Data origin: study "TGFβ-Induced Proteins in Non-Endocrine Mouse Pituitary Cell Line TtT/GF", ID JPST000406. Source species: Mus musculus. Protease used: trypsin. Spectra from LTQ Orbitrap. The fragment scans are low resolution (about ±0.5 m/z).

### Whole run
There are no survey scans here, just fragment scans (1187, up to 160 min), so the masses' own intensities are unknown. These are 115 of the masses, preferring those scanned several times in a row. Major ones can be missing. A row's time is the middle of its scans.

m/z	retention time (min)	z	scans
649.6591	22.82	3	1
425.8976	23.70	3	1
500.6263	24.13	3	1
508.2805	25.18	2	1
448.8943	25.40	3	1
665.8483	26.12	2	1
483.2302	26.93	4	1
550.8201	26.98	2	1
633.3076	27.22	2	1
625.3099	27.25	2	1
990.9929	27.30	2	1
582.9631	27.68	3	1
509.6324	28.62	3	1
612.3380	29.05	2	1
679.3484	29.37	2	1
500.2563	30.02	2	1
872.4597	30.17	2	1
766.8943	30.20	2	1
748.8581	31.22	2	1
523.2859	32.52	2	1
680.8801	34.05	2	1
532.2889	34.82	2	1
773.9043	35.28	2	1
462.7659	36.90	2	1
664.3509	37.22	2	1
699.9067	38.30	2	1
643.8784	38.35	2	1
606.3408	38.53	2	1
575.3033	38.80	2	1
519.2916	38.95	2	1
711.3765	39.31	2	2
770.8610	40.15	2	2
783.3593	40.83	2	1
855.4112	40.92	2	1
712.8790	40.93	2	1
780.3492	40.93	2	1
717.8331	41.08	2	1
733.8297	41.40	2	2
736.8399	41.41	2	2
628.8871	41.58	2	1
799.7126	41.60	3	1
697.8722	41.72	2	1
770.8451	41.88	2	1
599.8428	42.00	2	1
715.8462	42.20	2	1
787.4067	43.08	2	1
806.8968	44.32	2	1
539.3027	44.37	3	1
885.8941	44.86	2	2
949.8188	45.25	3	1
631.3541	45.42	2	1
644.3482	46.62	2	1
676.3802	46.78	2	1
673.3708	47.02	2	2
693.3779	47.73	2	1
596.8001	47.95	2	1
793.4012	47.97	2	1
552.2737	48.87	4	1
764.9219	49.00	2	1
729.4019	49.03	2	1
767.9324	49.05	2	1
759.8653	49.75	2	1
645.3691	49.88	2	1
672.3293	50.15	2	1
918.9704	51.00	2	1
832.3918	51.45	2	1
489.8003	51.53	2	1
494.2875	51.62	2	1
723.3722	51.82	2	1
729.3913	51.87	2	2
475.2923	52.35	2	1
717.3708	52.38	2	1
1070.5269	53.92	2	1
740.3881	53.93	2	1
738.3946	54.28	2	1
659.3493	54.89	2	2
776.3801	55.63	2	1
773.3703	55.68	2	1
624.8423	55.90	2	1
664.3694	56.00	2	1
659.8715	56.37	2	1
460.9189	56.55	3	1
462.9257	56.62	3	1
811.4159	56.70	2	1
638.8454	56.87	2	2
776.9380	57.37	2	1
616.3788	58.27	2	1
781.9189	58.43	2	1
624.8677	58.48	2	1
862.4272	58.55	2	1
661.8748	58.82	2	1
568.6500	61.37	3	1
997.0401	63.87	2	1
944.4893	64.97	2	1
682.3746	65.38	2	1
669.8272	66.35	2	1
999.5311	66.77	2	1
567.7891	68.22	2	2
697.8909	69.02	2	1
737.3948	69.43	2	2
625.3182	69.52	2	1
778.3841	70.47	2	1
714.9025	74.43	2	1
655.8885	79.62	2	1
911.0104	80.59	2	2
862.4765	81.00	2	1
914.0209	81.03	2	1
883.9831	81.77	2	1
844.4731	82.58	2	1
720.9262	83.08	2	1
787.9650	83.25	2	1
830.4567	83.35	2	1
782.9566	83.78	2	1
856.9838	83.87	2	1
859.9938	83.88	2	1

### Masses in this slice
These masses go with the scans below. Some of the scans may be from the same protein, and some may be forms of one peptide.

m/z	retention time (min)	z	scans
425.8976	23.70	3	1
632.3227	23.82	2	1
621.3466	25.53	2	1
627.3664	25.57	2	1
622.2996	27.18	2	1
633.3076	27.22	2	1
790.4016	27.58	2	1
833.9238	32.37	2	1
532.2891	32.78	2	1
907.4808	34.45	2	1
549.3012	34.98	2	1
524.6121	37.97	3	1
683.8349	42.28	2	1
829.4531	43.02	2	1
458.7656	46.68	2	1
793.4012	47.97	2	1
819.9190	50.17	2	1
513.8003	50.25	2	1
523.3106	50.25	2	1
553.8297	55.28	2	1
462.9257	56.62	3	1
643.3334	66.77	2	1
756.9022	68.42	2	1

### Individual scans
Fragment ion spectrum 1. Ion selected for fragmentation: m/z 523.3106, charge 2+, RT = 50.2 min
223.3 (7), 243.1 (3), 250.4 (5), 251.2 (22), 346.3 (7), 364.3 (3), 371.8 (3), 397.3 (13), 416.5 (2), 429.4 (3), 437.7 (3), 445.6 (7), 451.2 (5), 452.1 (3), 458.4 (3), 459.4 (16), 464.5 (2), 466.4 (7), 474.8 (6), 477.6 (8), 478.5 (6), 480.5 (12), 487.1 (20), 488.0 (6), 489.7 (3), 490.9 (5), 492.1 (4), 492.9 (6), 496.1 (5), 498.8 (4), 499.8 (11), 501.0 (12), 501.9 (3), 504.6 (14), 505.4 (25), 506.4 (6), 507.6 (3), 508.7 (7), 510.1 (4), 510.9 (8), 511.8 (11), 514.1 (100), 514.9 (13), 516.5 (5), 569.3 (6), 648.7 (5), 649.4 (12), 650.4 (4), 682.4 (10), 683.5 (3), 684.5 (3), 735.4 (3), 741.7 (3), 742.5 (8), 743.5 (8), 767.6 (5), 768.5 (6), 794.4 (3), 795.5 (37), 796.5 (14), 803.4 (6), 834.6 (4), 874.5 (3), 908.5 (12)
Candidate: HLLLGDFPK[Label:13C(6)]
Match confidence: 99%
Protein: Lysocardiolipin acyltransferase 1 (Lclat1, Q3UN02)
Interpreted peaks: a2 (223.3); y2 (250.4); b2 (251.2); b3-18 (346.3); b3 (364.3); y3 (397.3); b4-18 (459.4); parent-18^2 (514.1); y5 (569.3); b6 (649.4); b6 iso1 (650.4); y6 (682.4); y6 iso1 (683.5); a7 (768.5); y7 (795.5); b7 (796.5); y8 (908.5)

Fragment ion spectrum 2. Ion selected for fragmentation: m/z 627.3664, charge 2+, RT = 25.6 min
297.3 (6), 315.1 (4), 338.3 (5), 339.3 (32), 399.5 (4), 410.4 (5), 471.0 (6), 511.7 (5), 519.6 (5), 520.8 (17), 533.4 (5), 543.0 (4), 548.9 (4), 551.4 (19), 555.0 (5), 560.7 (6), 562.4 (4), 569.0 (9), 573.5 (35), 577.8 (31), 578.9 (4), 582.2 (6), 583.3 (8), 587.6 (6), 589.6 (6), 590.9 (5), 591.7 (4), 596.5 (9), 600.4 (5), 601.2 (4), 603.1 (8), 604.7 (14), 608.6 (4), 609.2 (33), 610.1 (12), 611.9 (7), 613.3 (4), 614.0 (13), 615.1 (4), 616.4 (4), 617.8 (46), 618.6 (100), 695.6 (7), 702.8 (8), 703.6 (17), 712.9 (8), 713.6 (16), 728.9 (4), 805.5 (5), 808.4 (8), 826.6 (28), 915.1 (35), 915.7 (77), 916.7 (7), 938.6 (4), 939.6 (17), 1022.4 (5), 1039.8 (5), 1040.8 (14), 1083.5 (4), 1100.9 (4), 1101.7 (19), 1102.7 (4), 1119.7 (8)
Candidate: VNTLIR[Label:13C(6)]PDGEK[Label:13C(6)]
Match confidence: 99%
Protein: Large ribosomal subunit protein uL23 (Rpl23a, P62751)
Interpreted peaks: b3-18 (297.3); y3 (339.3); b4-18 (410.4); y9^2 (520.8); y5-18 (533.4); y5 (551.4); y10-18^2 (569.0); y10^2 (577.8); parent-18^2 (618.6); y6-18 (695.6); b6 (703.6); y6 (713.6); y7 (826.6); b8 (915.7); b8 iso1 (916.7); y8 (939.6); y9 (1040.8); b10 (1101.7); b10 iso1 (1102.7)

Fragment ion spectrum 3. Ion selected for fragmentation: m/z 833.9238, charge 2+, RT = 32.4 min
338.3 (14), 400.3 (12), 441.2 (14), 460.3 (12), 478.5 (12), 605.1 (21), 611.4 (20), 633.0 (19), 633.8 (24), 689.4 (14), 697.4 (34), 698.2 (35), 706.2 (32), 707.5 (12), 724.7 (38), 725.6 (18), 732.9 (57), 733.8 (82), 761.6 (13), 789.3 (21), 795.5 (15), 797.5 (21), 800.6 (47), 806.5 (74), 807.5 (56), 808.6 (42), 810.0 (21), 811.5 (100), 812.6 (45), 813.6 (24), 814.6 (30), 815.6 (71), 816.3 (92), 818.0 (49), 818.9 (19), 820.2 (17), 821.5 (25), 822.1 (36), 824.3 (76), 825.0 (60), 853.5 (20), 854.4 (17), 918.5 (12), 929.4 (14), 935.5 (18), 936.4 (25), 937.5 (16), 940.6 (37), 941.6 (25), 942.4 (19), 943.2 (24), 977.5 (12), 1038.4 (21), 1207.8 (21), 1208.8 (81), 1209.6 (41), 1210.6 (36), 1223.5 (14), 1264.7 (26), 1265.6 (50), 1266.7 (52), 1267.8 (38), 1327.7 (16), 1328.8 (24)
Candidate: DIDLATTMFEAGK[Label:13C(6)]DK[Label:13C(6)]
Match confidence: 50%
Protein: PDZ domain-containing protein GIPC2 (Gipc2, Q9Z2H7), if the peptide is right
Interpreted peaks: y4-18 (441.2); b6-18 (611.4); y7 (806.5); parent-18^2 (825.0); y9 (1038.4); b11 (1208.8); b11 iso1 (1209.6); y11 (1210.6); b12 (1265.6)

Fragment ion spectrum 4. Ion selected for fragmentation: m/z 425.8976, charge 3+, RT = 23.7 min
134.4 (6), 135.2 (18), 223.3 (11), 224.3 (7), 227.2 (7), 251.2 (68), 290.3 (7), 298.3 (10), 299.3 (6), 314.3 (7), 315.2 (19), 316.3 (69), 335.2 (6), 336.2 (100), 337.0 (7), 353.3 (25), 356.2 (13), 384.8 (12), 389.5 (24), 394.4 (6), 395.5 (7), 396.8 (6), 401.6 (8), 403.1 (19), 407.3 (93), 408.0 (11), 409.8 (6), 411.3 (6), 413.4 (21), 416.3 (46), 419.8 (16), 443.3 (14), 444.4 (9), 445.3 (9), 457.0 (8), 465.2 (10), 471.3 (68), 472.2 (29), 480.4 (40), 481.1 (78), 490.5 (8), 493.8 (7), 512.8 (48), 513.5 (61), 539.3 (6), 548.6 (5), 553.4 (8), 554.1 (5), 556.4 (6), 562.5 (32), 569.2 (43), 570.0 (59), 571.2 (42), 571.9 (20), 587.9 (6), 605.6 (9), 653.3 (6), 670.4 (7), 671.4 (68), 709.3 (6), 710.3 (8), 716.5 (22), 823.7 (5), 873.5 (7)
Candidate: HLGYK[Label:13C(6)]PEEYK[Label:13C(6)]
Match confidence: 99%
Protein: Unconventional myosin-Ic (Myo1c, Q9WTI7)
Interpreted peaks: y1-18 (135.2); a2 or y3^2 (223.3); b2 (251.2); y2-18 (298.3); y2 (316.3); y5^2 (336.2); b7-18^2 (407.3); b7^2 (416.3); a4 (443.3); b4 (471.3); b4 iso1 (472.2); b8^2 (481.1); y8^2 (513.5); b9-18^2 (553.4); y4-18 (556.4); b9^2 (562.5); y9^2 (570.0); b5 (605.6); y5 (671.4)

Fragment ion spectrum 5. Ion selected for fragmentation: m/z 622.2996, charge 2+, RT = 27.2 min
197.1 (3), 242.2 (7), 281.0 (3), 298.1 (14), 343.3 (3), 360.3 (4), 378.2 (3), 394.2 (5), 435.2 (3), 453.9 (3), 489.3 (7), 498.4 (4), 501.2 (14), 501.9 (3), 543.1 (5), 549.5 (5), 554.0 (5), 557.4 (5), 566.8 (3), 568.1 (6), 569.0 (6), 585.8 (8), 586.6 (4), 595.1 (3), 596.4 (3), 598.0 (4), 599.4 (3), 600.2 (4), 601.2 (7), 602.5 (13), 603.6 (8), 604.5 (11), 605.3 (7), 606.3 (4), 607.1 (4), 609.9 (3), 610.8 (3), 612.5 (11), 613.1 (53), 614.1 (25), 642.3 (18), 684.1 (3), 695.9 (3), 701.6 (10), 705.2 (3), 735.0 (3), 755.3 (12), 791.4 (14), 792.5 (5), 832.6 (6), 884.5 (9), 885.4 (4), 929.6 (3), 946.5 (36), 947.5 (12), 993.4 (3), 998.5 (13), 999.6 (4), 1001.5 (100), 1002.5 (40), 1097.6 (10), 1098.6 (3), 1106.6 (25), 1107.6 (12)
Candidate: HC[Carbamidomethyl]NMVLENVK
Match confidence: 99%
Protein: Small nuclear ribonucleoprotein Sm D2 (Snrpd2, P62317)
Interpreted peaks: b2 (298.1); y3-17 (343.3); y3 (360.3); b3-18 (394.2); y4 (489.3); b4 (543.1); y5 (602.5); parent-18^2 (613.1); b5 (642.3); y6 (701.6); b6 (755.3); y7 (832.6); b7 (884.5); b7 iso1 (885.4); y8-17 (929.6); y8 (946.5); y8 iso1 (947.5); b8 (998.5); b8 iso1 (999.6); b9 (1097.6); b9 iso1 (1098.6); y9 (1106.6); y9 iso1 (1107.6)

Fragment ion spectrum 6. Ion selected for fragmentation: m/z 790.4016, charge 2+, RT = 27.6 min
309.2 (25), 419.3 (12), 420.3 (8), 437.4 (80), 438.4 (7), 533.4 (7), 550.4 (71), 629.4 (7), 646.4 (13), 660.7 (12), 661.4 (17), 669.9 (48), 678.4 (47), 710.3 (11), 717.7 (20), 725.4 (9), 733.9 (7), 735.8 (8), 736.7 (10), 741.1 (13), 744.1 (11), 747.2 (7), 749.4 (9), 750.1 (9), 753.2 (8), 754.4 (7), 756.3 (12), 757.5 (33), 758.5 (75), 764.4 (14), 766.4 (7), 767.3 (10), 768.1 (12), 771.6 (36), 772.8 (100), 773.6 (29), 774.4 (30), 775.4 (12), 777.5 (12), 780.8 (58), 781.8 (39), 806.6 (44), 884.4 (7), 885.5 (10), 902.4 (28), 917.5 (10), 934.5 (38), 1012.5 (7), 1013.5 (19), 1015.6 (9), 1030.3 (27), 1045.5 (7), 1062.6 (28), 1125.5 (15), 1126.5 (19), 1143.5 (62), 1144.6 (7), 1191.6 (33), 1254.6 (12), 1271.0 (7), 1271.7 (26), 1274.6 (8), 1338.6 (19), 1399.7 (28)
Candidate: LQM[Oxidation]EQQQQLQQR[Label:13C(6)]
Match confidence: 99%
Protein: Mitochondrial import receptor subunit TOM22 homolog (Tomm22, Q9CPQ3)
Interpreted peaks: y2 (309.2); y3-18 (419.3); y3 (437.4); y3 iso1 (438.4); y4-17 (533.4); y4 (550.4); b5-17 (629.4); b5 (646.4); y10^2 (669.9); y5 (678.4); y11^2 (733.9); b6-18 (756.3); b6 (774.4); b6 iso1 (775.4); y6 (806.6); b7-18 (884.4); b7-17 (885.5); b7 (902.4); y7-17 (917.5); y7 (934.5); b8-18 (1012.5); b8-17 (1013.5); y8-17 (1045.5); y8 (1062.6); b9-18 (1125.5); b9-17 (1126.5); b9 (1143.5); b9 iso1 (1144.6); y9 (1191.6); b10-17 (1254.6); b10 (1271.7); y10 (1338.6); b11 (1399.7)

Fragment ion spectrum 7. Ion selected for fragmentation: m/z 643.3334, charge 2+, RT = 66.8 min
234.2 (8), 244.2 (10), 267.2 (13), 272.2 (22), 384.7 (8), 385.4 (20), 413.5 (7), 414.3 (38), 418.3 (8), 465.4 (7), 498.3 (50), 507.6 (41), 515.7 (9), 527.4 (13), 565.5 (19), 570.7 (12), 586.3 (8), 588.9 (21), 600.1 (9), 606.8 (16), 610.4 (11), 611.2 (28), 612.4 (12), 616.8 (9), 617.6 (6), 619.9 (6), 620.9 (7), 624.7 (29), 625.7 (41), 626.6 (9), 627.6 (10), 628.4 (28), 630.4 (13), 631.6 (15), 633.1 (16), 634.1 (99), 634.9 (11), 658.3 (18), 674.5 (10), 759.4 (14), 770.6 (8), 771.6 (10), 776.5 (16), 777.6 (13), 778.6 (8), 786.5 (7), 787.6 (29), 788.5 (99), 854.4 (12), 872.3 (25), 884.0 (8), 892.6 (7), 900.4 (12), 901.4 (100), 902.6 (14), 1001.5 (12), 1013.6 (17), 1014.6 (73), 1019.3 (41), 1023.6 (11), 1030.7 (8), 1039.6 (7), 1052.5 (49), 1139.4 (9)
Candidate: DGVILC[Carbamidomethyl]TLM[Oxidation]NK[Label:13C(6)]
Match confidence: 99%
Protein: Calponin-2 (Cnn2, Q08093)
Interpreted peaks: a3 (244.2); y2 (267.2); b3 (272.2); b4 (385.4); y3 (414.3); b5 (498.3); y8^2 (507.6); y4 (527.4); y10^2 (586.3); y5-18 (610.4); y5 (628.4); parent-18^2 (634.1); b6 (658.3); b7 (759.4); y6 (788.5); b8-18 (854.4); y7 (901.4); y7 iso1 (902.6); b9-18 (1001.5); y8 (1014.6); b9 (1019.3)

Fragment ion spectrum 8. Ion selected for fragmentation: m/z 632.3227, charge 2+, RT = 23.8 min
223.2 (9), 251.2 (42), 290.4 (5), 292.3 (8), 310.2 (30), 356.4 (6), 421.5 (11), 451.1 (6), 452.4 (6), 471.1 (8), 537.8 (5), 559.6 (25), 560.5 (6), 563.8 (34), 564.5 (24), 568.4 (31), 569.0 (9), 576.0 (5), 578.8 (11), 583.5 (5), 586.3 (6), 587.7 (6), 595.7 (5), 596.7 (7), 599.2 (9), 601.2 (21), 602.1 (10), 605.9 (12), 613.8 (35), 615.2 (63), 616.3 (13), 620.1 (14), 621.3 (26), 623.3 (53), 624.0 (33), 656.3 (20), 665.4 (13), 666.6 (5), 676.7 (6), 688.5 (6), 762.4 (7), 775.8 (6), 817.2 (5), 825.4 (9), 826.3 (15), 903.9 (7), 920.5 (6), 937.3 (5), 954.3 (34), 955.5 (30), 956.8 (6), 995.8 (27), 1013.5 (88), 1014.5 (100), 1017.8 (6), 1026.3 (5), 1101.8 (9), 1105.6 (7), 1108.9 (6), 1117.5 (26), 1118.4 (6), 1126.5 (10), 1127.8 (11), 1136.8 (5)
Against scan 4, this peptide measures about 12.04 Da lighter. Shared peaks include that scan's b2 and b4. Moved by the same mass, divided by the ion's charge: that scan's y9^2 to 563.8.
Candidate: HLGYKPEEYK
Match confidence: 99%
Protein: Unconventional myosin-Ic (Myo1c, Q9WTI7)
Interpreted peaks: a2 (223.2); b2 (251.2); b3-18 (290.4); y2-18 (292.3); y2 (310.2); b4 (471.1); y9^2 (563.8); y4 (568.4); b5 (599.2); parent-18^2 (623.3); y5 (665.4); y5 iso1 (666.6); b7 (825.4); b8-17 (937.3); b8 (954.3); y8 (1013.5); b9 (1117.5); b9 iso1 (1118.4); y9 (1126.5)

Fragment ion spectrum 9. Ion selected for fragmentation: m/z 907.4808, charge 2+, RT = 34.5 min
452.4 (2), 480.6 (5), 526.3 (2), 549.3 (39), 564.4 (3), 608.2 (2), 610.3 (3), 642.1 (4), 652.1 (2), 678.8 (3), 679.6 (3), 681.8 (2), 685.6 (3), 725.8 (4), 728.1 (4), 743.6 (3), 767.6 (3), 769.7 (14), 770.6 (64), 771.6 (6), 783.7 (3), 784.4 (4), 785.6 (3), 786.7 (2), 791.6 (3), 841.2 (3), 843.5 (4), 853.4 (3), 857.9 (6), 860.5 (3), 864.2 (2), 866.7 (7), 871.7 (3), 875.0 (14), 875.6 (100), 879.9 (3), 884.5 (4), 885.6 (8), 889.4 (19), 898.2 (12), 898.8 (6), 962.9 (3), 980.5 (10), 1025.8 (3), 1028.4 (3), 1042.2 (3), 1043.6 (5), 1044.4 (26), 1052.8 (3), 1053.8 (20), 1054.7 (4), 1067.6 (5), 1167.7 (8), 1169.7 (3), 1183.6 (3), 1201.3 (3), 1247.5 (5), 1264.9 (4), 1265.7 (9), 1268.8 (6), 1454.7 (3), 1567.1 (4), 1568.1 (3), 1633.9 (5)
Candidate: VM[Oxidation]LGETNPADSK[Label:13C(6)]PGTIR[Label:13C(6)]
Match confidence: 99%
Protein: Nucleoside diphosphate kinase A (Nme1, P15532) (or a close relative)
Interpreted peaks: y4 (452.4); y5 (549.3); y14^2 (728.1); y7 (770.6); y7 iso1 (771.6); y15^2 (784.4); y8 (885.6); parent-18^2 (898.2); b10 (1044.4); y10 (1053.8); y10 iso1 (1054.7); y11 (1167.7); b12 (1265.7); y12 (1268.8); b16 (1633.9)

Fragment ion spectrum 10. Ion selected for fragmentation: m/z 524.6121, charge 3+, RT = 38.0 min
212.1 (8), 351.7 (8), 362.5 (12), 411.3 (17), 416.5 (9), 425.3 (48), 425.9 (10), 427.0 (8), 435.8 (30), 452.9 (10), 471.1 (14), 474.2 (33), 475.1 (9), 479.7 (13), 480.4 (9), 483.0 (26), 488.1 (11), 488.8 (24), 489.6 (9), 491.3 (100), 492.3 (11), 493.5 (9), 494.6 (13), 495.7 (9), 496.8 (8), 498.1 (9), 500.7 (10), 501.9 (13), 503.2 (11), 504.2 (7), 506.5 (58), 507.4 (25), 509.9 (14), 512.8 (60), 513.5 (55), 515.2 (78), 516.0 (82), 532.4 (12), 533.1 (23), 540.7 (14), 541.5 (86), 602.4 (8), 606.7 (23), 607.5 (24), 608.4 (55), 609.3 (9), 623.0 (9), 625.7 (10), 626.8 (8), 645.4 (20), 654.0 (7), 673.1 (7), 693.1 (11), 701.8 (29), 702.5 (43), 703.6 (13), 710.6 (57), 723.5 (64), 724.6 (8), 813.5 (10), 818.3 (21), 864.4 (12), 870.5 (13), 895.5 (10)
Candidate: K[Label:13C(6)]GEGLPNFDNNNIK[Label:13C(6)]
Match confidence: 99%
Protein: DnaJ homolog subfamily B member 11 (Dnajb11, Q99KV1)
Interpreted peaks: b7^2 (351.7); b8^2 (425.3); y7^2 (435.8); b9^2 (483.0); b5 (491.3); b5 iso1 (492.3); y9^2 (541.5); y5 (608.4); y5 iso1 (609.3); b12^2 (654.0); b7 (702.5); b7 iso1 (703.6); b13^2 (710.6); y6 (723.5); y6 iso1 (724.6); y7 (870.5)

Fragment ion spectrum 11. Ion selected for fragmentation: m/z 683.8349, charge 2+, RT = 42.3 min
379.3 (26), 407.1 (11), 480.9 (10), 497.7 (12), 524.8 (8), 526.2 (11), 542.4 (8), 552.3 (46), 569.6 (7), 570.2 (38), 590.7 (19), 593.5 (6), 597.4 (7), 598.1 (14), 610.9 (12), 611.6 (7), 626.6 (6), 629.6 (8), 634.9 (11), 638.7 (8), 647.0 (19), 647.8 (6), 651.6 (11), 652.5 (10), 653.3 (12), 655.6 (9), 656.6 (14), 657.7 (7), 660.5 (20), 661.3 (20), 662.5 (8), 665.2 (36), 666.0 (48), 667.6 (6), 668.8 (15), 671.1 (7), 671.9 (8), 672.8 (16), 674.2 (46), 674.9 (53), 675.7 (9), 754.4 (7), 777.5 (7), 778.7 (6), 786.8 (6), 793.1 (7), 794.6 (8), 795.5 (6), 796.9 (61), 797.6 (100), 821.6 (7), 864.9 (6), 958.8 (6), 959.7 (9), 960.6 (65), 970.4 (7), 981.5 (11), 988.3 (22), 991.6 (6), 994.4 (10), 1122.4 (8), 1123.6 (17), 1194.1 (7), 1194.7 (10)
Candidate: ATAYYPSSFPEK[Label:13C(6)]
Match confidence: 99%
Protein: Transmembrane protein 119 (Tmem119, Q8R138)
Interpreted peaks: y3 (379.3); b4 (407.1); y8^2 (480.9); y4 (526.2); a5 (542.4); b5-18 (552.3); b5 (570.2); y10^2 (598.1); parent-18^2 (674.9); b7 (754.4); y7 (797.6); y8 (960.6); b9-18 (970.4); b9 (988.3); y9 (1123.6); y10 (1194.7)

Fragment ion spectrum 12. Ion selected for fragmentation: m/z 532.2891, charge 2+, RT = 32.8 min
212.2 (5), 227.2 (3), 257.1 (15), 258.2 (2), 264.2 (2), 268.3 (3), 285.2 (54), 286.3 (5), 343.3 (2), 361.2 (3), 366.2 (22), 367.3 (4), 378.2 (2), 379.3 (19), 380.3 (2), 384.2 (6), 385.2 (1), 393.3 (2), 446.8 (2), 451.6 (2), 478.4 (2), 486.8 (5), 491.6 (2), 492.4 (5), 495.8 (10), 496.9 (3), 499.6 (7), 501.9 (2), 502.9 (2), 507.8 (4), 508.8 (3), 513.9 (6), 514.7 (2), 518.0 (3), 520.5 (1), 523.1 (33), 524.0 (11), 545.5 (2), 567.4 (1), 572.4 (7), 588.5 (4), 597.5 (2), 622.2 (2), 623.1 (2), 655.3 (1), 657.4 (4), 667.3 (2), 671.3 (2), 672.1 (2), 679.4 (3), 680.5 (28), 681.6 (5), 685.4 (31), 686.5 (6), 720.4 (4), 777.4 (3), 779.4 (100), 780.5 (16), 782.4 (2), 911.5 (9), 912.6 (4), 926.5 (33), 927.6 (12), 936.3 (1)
Candidate: HFVGMLPEK[Label:13C(6)]
Match confidence: 99%
Protein: Destrin (Dstn, Q9R0P5)
Interpreted peaks: a2 (257.1); y2-18 (264.2); b2 (285.2); y3-18 (361.2); b3-18 (366.2); y3 (379.3); y3 iso1 (380.3); b3 (384.2); b3 iso1 (385.2); y4 (492.4); parent-18^2 (523.1); b5 (572.4); a6 (657.4); y6 (680.5); y6 iso1 (681.6); b6 (685.4); b6 iso1 (686.5); y7 (779.4); y7 iso1 (780.5); b8 (911.5); b8 iso1 (912.6); y8 (926.5); y8 iso1 (927.6)

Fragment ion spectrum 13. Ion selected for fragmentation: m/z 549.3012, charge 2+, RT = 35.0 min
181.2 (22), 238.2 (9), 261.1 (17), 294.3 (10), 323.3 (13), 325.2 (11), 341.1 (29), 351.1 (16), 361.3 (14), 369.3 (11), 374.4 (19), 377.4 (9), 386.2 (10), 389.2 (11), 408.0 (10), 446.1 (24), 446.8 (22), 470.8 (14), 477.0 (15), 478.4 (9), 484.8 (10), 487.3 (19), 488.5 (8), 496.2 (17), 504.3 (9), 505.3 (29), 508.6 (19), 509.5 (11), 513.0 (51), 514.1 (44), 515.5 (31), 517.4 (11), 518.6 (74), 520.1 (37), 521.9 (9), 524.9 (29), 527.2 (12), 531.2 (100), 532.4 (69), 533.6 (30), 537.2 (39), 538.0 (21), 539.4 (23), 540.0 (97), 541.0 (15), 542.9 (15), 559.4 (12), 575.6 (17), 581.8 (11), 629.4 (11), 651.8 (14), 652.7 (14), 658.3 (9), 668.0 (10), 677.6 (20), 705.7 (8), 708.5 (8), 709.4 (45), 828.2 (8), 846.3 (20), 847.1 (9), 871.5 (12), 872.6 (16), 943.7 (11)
Candidate: GPAYGLSAEVK[Label:13C(6)]
Match confidence: 99%
Protein: Calponin-1 (Cnn1, Q08091)
Interpreted peaks: b4 (389.2); b5 (446.1); y5 (539.4); parent-18^2 (540.0); b6 (559.4); y7 (709.4); b9 (846.3); y8 (872.6); y9 (943.7)

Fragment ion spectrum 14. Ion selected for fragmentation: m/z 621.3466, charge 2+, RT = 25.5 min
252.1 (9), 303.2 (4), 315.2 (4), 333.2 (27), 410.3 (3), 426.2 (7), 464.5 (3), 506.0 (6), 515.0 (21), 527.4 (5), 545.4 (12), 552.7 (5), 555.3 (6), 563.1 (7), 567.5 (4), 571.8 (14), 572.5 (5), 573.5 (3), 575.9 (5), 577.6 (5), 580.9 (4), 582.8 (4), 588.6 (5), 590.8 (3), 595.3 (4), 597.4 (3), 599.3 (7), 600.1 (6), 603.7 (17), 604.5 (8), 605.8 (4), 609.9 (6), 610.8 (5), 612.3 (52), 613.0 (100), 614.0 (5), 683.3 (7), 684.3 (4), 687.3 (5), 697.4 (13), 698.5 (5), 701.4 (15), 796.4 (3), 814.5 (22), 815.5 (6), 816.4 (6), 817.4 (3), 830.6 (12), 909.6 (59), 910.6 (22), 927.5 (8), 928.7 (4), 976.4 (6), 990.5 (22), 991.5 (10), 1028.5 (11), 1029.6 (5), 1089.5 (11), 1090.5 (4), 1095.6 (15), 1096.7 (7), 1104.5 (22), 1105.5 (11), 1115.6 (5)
Against scan 2, the neutral mass is about 12.04 Da lighter. Moved by the same mass, divided by the ion's charge: that scan's y6 to 701.4, y7 to 814.5, y8 to 927.5, y9 to 1028.5, y9^2 to 515.0.
Candidate: VNTLIRPDGEK
Match confidence: 99%
Protein: Large ribosomal subunit protein uL23 (Rpl23a, P62751)
Interpreted peaks: y3 (333.2); b4-18 (410.3); y9^2 (515.0); y5-18 (527.4); y5 (545.4); y10^2 (571.8); parent-18^2 (612.3); y6-18 (683.3); b6 (697.4); b6 iso1 (698.5); y6 (701.4); y7-18 (796.4); y7 (814.5); y7 iso1 (815.5); b8 (909.6); b8 iso1 (910.6); y8 (927.5); y8 iso1 (928.7); y9 (1028.5); y9 iso1 (1029.6); b10 (1095.6); b10 iso1 (1096.7)

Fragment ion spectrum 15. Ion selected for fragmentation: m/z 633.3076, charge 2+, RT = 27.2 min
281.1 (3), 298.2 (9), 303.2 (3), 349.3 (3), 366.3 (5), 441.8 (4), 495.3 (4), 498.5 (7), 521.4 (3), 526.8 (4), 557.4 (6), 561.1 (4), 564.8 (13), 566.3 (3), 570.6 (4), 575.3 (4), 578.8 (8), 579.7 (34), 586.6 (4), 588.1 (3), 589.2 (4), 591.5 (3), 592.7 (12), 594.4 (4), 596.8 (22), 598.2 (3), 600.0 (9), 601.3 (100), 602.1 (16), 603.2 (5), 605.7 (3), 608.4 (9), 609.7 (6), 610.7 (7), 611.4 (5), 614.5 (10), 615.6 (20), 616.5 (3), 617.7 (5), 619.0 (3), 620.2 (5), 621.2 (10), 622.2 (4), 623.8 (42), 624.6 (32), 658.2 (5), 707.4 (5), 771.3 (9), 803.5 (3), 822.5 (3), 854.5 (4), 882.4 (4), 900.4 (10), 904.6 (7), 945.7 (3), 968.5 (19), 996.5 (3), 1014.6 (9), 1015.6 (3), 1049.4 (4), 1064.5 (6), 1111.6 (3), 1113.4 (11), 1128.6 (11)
Against scan 5, this peptide measures about 22.02 Da heavier. The peaks in common include that scan's b2. Moved by the same mass: that scan's y7 to 854.5, y8 to 968.5, y9 to 1128.6.
Candidate: HC[Carbamidomethyl]NM[Oxidation]VLENVK[Label:13C(6)]
Match confidence: 99%
Protein: Small nuclear ribonucleoprotein Sm D2 (Snrpd2, P62317)
Interpreted peaks: b2 (298.2); y3-17 (349.3); y3 (366.3); y4 (495.3); y9^2 (564.8); y5-17 (591.5); y5 (608.4); parent-18^2 (623.8); b5 (658.2); y6 (707.4); b6 (771.3); y7 (854.5); b7-18 (882.4); b7 (900.4); y8 (968.5); b8-18 (996.5); b8 (1014.6); b8 iso1 (1015.6); y9-17 (1111.6); b9 (1113.4); y9 (1128.6)

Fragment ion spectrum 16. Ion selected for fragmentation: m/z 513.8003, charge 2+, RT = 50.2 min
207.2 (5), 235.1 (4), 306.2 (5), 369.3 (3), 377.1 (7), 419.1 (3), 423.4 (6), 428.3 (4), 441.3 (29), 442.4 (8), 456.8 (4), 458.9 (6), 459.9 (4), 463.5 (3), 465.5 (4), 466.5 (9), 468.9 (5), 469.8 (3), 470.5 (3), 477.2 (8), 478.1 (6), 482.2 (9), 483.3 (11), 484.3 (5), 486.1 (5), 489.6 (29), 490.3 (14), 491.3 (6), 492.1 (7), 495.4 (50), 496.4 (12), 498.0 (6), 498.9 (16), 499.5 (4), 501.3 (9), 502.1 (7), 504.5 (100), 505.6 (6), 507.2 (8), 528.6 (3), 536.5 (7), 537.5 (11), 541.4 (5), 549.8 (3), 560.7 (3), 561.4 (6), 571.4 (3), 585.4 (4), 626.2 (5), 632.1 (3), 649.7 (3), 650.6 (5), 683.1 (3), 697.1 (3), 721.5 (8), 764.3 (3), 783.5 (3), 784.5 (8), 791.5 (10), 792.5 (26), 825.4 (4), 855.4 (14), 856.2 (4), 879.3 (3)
Candidate: AYAALAALEK[Label:13C(6)]
Match confidence: 99%
Protein: Interleukin enhancer-binding factor 3 (Ilf3, Q9Z1X4)
Interpreted peaks: a2 (207.2); b2 (235.1); b3 (306.2); y4 (466.5); parent-18^2 (504.5); y5 (537.5); b6 (561.4); y6 (650.6); y7 (721.5); y8 (792.5)

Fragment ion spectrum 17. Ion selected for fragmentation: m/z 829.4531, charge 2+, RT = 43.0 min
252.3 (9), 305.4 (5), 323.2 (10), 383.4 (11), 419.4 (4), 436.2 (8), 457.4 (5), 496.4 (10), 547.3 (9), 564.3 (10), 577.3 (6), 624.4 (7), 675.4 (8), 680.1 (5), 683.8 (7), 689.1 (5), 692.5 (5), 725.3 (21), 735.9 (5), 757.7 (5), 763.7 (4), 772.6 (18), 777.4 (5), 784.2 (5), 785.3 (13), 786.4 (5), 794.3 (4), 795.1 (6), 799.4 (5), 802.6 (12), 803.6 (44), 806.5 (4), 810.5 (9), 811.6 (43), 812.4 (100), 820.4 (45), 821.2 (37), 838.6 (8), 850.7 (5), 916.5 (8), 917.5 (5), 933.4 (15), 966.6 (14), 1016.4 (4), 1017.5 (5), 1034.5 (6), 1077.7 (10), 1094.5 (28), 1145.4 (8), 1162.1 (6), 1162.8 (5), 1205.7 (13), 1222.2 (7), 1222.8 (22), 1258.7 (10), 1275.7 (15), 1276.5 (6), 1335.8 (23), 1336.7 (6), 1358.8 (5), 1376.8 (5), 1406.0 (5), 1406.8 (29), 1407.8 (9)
Candidate: NHALQQQLTQLTEK[Label:13C(6)]
Match confidence: 99%
Protein: Early endosome antigen 1 (Eea1, Q8BL66)
Interpreted peaks: b2 (252.3); b3 (323.2); y3 (383.4); b4 (436.2); y4 (496.4); b5-17 (547.3); b5 (564.3); y5 (624.4); b6-17 (675.4); y6 (725.3); y13^2 (772.6); y7 (838.6); b8-17 (916.5); b8-17 iso1 (917.5); b8 (933.4); y8 (966.6); b9-17 (1017.5); b9 (1034.5); y9-17 (1077.7); y9 (1094.5); y10-17 (1205.7); y10 (1222.8); b11-17 (1258.7); b11 (1275.7); y11 (1335.8); y11 iso1 (1336.7); b12-18 (1358.8); b12 (1376.8); y12 (1406.8); y12 iso1 (1407.8)

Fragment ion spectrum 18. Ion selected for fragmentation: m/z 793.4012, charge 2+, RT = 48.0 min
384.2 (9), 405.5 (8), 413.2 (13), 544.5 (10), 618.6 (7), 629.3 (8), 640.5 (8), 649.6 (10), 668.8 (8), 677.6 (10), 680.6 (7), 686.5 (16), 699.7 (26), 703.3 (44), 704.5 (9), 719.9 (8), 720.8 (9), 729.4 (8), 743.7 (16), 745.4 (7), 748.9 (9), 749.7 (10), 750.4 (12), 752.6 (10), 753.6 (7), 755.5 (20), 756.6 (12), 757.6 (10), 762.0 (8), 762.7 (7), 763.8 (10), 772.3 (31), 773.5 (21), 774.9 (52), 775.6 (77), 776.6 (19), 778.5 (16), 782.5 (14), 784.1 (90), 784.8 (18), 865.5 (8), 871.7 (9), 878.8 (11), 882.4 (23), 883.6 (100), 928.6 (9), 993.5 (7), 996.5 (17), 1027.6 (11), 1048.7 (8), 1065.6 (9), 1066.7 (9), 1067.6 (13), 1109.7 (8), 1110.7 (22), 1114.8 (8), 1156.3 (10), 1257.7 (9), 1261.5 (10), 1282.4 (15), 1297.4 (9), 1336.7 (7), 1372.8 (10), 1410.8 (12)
Candidate: VNDFNLSPGTQPYK[Label:13C(6)]
Match confidence: 99%
Protein: Eukaryotic translation initiation factor 2A (Eif2a, Q8BJW6)
Interpreted peaks: y3 (413.2); y11^2 (629.3); b6-17 (686.5); b6 (703.3); b7-18 (772.3); y7-18 (778.5); parent-18^2 (784.1); y8-18 (865.5); y8 (883.6); y9 (996.5); b10-18 (1027.6); y10 (1110.7); y11 (1257.7); y12 (1372.8)

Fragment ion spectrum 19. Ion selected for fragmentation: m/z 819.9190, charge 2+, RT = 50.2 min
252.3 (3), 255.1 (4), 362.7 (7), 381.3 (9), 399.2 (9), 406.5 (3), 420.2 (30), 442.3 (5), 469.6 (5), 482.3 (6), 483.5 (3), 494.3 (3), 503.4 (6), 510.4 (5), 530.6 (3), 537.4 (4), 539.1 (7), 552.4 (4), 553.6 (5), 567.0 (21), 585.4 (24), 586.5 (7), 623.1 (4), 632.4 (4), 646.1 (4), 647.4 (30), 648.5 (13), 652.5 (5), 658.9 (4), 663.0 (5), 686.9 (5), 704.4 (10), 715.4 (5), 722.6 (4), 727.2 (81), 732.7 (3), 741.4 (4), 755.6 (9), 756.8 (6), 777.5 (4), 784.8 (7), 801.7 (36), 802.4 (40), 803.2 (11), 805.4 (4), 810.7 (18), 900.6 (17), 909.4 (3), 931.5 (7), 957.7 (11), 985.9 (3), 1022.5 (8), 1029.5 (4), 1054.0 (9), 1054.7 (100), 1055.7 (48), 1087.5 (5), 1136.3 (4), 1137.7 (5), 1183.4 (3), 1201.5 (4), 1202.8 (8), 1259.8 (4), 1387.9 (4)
Candidate: EGPPGFPGPPGPPGPPGK
Match confidence: 99%
Protein: Collagen alpha-1(XVIII) chain (Col18a1, P39061)
Interpreted peaks: b4 (381.3); b5-18 (420.2); y6 (552.4); b6 (585.4); b6 iso1 (586.5); y7-17 (632.4); y16^2 (727.2); y17^2 (755.6); y10 (900.6); y11 (957.7); y12 (1054.7); y12 iso1 (1055.7); b12 (1087.5)

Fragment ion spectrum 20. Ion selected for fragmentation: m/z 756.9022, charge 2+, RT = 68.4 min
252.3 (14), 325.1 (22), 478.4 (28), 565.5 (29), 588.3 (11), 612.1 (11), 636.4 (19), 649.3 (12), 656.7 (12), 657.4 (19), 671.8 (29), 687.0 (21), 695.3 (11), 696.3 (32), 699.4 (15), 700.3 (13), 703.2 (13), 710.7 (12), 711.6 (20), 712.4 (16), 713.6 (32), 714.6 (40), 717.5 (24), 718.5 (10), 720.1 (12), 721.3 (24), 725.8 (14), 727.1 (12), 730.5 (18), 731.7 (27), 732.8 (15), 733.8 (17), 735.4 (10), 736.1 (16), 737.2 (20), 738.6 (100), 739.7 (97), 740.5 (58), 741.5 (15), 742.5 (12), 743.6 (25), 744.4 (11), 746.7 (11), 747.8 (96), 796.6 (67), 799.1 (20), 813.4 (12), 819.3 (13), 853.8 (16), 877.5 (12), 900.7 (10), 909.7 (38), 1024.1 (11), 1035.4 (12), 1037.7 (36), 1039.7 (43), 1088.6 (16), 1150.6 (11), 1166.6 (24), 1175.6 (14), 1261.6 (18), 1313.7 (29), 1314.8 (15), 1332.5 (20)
Candidate: AQFEQLC[Carbamidomethyl]ASLLAR[Label:13C(6)]
Match confidence: 99%
Protein: Heat shock 70 kDa protein 4L (Hspa4l, P48722)
Interpreted peaks: y2 (252.3); y4 (478.4); y5 (565.5); y6 (636.4); b6-18 (699.4); b6 (717.5); b6 iso1 (718.5); parent-18^2 (747.8); y7 (796.6); b7 (877.5); y8 (909.7); y9 (1037.7); y10 (1166.6); y11 (1313.7); y11 iso1 (1314.8)

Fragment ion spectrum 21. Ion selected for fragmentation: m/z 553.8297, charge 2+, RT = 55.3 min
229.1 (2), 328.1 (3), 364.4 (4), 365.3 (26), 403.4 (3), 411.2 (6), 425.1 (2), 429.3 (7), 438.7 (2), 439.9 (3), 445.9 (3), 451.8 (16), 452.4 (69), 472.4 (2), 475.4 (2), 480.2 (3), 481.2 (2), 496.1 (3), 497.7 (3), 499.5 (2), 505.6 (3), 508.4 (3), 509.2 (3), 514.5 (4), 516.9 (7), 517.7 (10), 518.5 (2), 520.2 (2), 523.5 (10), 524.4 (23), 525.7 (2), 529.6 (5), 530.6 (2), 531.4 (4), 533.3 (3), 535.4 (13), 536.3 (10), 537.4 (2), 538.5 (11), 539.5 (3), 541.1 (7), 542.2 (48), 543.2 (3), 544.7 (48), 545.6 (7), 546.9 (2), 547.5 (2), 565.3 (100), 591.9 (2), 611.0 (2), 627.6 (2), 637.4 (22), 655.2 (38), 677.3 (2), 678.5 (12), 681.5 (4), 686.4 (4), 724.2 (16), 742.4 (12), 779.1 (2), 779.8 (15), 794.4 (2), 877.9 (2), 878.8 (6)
Candidate: LDVTILSPSR[Label:13C(6)]
Match confidence: 99%
Protein: Filamin-B (Flnb, Q80X90)
Interpreted peaks: b2 (229.1); y3 (365.3); b4-18 (411.2); b4 (429.3); y4 (452.4); b5-18 (524.4); b5 (542.2); b5 iso1 (543.2); parent-18^2 (544.7); y5 (565.3); b6-18 (637.4); b6 (655.2); y6 (678.5); b7 (742.4); y7 (779.8)

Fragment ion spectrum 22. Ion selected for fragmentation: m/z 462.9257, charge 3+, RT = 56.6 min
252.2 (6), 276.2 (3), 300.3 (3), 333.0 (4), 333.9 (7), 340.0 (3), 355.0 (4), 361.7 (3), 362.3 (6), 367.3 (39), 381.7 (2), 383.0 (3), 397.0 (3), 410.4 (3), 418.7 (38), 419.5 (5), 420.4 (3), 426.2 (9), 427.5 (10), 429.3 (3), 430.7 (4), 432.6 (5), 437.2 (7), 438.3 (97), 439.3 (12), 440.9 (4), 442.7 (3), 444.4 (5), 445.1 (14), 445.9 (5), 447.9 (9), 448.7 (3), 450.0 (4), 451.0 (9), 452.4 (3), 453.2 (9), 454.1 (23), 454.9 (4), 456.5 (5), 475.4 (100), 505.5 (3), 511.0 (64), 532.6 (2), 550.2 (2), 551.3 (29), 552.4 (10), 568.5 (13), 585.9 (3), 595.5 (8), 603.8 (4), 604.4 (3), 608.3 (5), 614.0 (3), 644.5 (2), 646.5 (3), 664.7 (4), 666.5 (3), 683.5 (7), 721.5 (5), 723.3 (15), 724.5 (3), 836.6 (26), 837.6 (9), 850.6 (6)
Candidate: HVGMAVAGLLADAR[Label:13C(6)]
Match confidence: 99%
Protein: Proteasome subunit alpha type-3 (Psma3, O70435)
Interpreted peaks: y2 (252.2); y3 (367.3); b9^2 (418.7); y4 (438.3); y4 iso1 (439.3); b10^2 (475.4); b11^2 (511.0); y5 (551.3); y5 iso1 (552.4); b12^2 (568.5); b6 (595.5); y6-18 (646.5); b7 (666.5); y7 (721.5); b8 (723.3); b8 iso1 (724.5); b9 (836.6); b9 iso1 (837.6)

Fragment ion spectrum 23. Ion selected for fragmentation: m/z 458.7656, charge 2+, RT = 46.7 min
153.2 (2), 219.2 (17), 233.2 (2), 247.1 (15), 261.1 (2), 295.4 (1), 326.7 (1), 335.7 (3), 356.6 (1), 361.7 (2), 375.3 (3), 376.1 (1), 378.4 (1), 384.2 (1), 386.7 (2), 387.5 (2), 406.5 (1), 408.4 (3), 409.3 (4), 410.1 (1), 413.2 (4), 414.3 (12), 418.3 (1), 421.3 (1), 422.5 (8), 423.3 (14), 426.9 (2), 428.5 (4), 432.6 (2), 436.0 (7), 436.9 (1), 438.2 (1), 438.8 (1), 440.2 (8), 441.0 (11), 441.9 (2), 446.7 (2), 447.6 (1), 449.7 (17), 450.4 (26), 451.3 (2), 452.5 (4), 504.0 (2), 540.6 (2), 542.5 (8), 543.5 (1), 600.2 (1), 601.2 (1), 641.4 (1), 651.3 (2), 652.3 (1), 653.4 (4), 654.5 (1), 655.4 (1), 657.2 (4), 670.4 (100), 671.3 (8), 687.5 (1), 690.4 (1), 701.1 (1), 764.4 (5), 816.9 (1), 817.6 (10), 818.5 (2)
Candidate: VFQEFIK[Label:13C(6)]
Match confidence: 99%
Protein: Annexin A6 (Anxa6, P14824)
Interpreted peaks: y1 (153.2); a2 (219.2); b2 (247.1); y5^2 (335.7); b3 (375.3); y6^2 (409.3); y3 (413.2); parent-18^2 (449.7); y4 (542.5); y4 iso1 (543.5); y5-17 (653.4); y5-17 iso1 (654.5); y5 (670.4); y5 iso1 (671.3); b6 (764.4); y6 (817.6); y6 iso1 (818.5)

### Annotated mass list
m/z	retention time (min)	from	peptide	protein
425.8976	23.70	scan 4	HLGYK[Label:13C(6)]PEEYK[Label:13C(6)]	Myo1c
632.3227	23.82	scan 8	HLGYKPEEYK	Myo1c
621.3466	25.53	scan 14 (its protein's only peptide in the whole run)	VNTLIRPDGEK	Rpl23a (rests on one peptide)
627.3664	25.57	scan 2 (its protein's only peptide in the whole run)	VNTLIR[Label:13C(6)]PDGEK[Label:13C(6)]	Rpl23a (rests on one peptide)
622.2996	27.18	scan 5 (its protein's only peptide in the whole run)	HC[Carbamidomethyl]NMVLENVK	Snrpd2 (rests on one peptide)
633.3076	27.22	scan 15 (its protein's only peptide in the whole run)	HC[Carbamidomethyl]NM[Oxidation]VLENVK[Label:13C(6)]	Snrpd2 (rests on one peptide)
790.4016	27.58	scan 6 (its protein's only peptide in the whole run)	LQM[Oxidation]EQQQQLQQR[Label:13C(6)]	Tomm22 (rests on one peptide)
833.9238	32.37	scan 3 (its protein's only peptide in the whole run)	DIDLATTMFEAGK[Label:13C(6)]DK[Label:13C(6)] (uncertain)	Gipc2, if the peptide is right (rests on one peptide)
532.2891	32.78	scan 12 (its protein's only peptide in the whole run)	HFVGMLPEK[Label:13C(6)]	Dstn (rests on one peptide)
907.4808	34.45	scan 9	VM[Oxidation]LGETNPADSK[Label:13C(6)]PGTIR[Label:13C(6)]	Nme1 (or a close relative)
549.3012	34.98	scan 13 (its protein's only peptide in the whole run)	GPAYGLSAEVK[Label:13C(6)]	Cnn1 (rests on one peptide)
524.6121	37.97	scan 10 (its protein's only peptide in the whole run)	K[Label:13C(6)]GEGLPNFDNNNIK[Label:13C(6)]	Dnajb11 (rests on one peptide)
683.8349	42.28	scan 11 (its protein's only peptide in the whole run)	ATAYYPSSFPEK[Label:13C(6)]	Tmem119 (rests on one peptide)
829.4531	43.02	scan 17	NHALQQQLTQLTEK[Label:13C(6)]	Eea1
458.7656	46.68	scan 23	VFQEFIK[Label:13C(6)]	Anxa6
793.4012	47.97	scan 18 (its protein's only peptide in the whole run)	VNDFNLSPGTQPYK[Label:13C(6)]	Eif2a (rests on one peptide)
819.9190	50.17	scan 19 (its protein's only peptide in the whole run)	EGPPGFPGPPGPPGPPGK	Col18a1 (rests on one peptide)
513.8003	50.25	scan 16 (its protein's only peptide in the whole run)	AYAALAALEK[Label:13C(6)]	Ilf3 (rests on one peptide)
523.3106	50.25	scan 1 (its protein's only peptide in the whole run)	HLLLGDFPK[Label:13C(6)]	Lclat1 (rests on one peptide)
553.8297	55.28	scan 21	LDVTILSPSR[Label:13C(6)]	Flnb
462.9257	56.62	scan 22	HVGMAVAGLLADAR[Label:13C(6)]	Psma3
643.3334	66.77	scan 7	DGVILC[Carbamidomethyl]TLM[Oxidation]NK[Label:13C(6)]	Cnn2
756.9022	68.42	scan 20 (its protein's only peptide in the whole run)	AQFEQLC[Carbamidomethyl]ASLLAR[Label:13C(6)]	Hspa4l (rests on one peptide)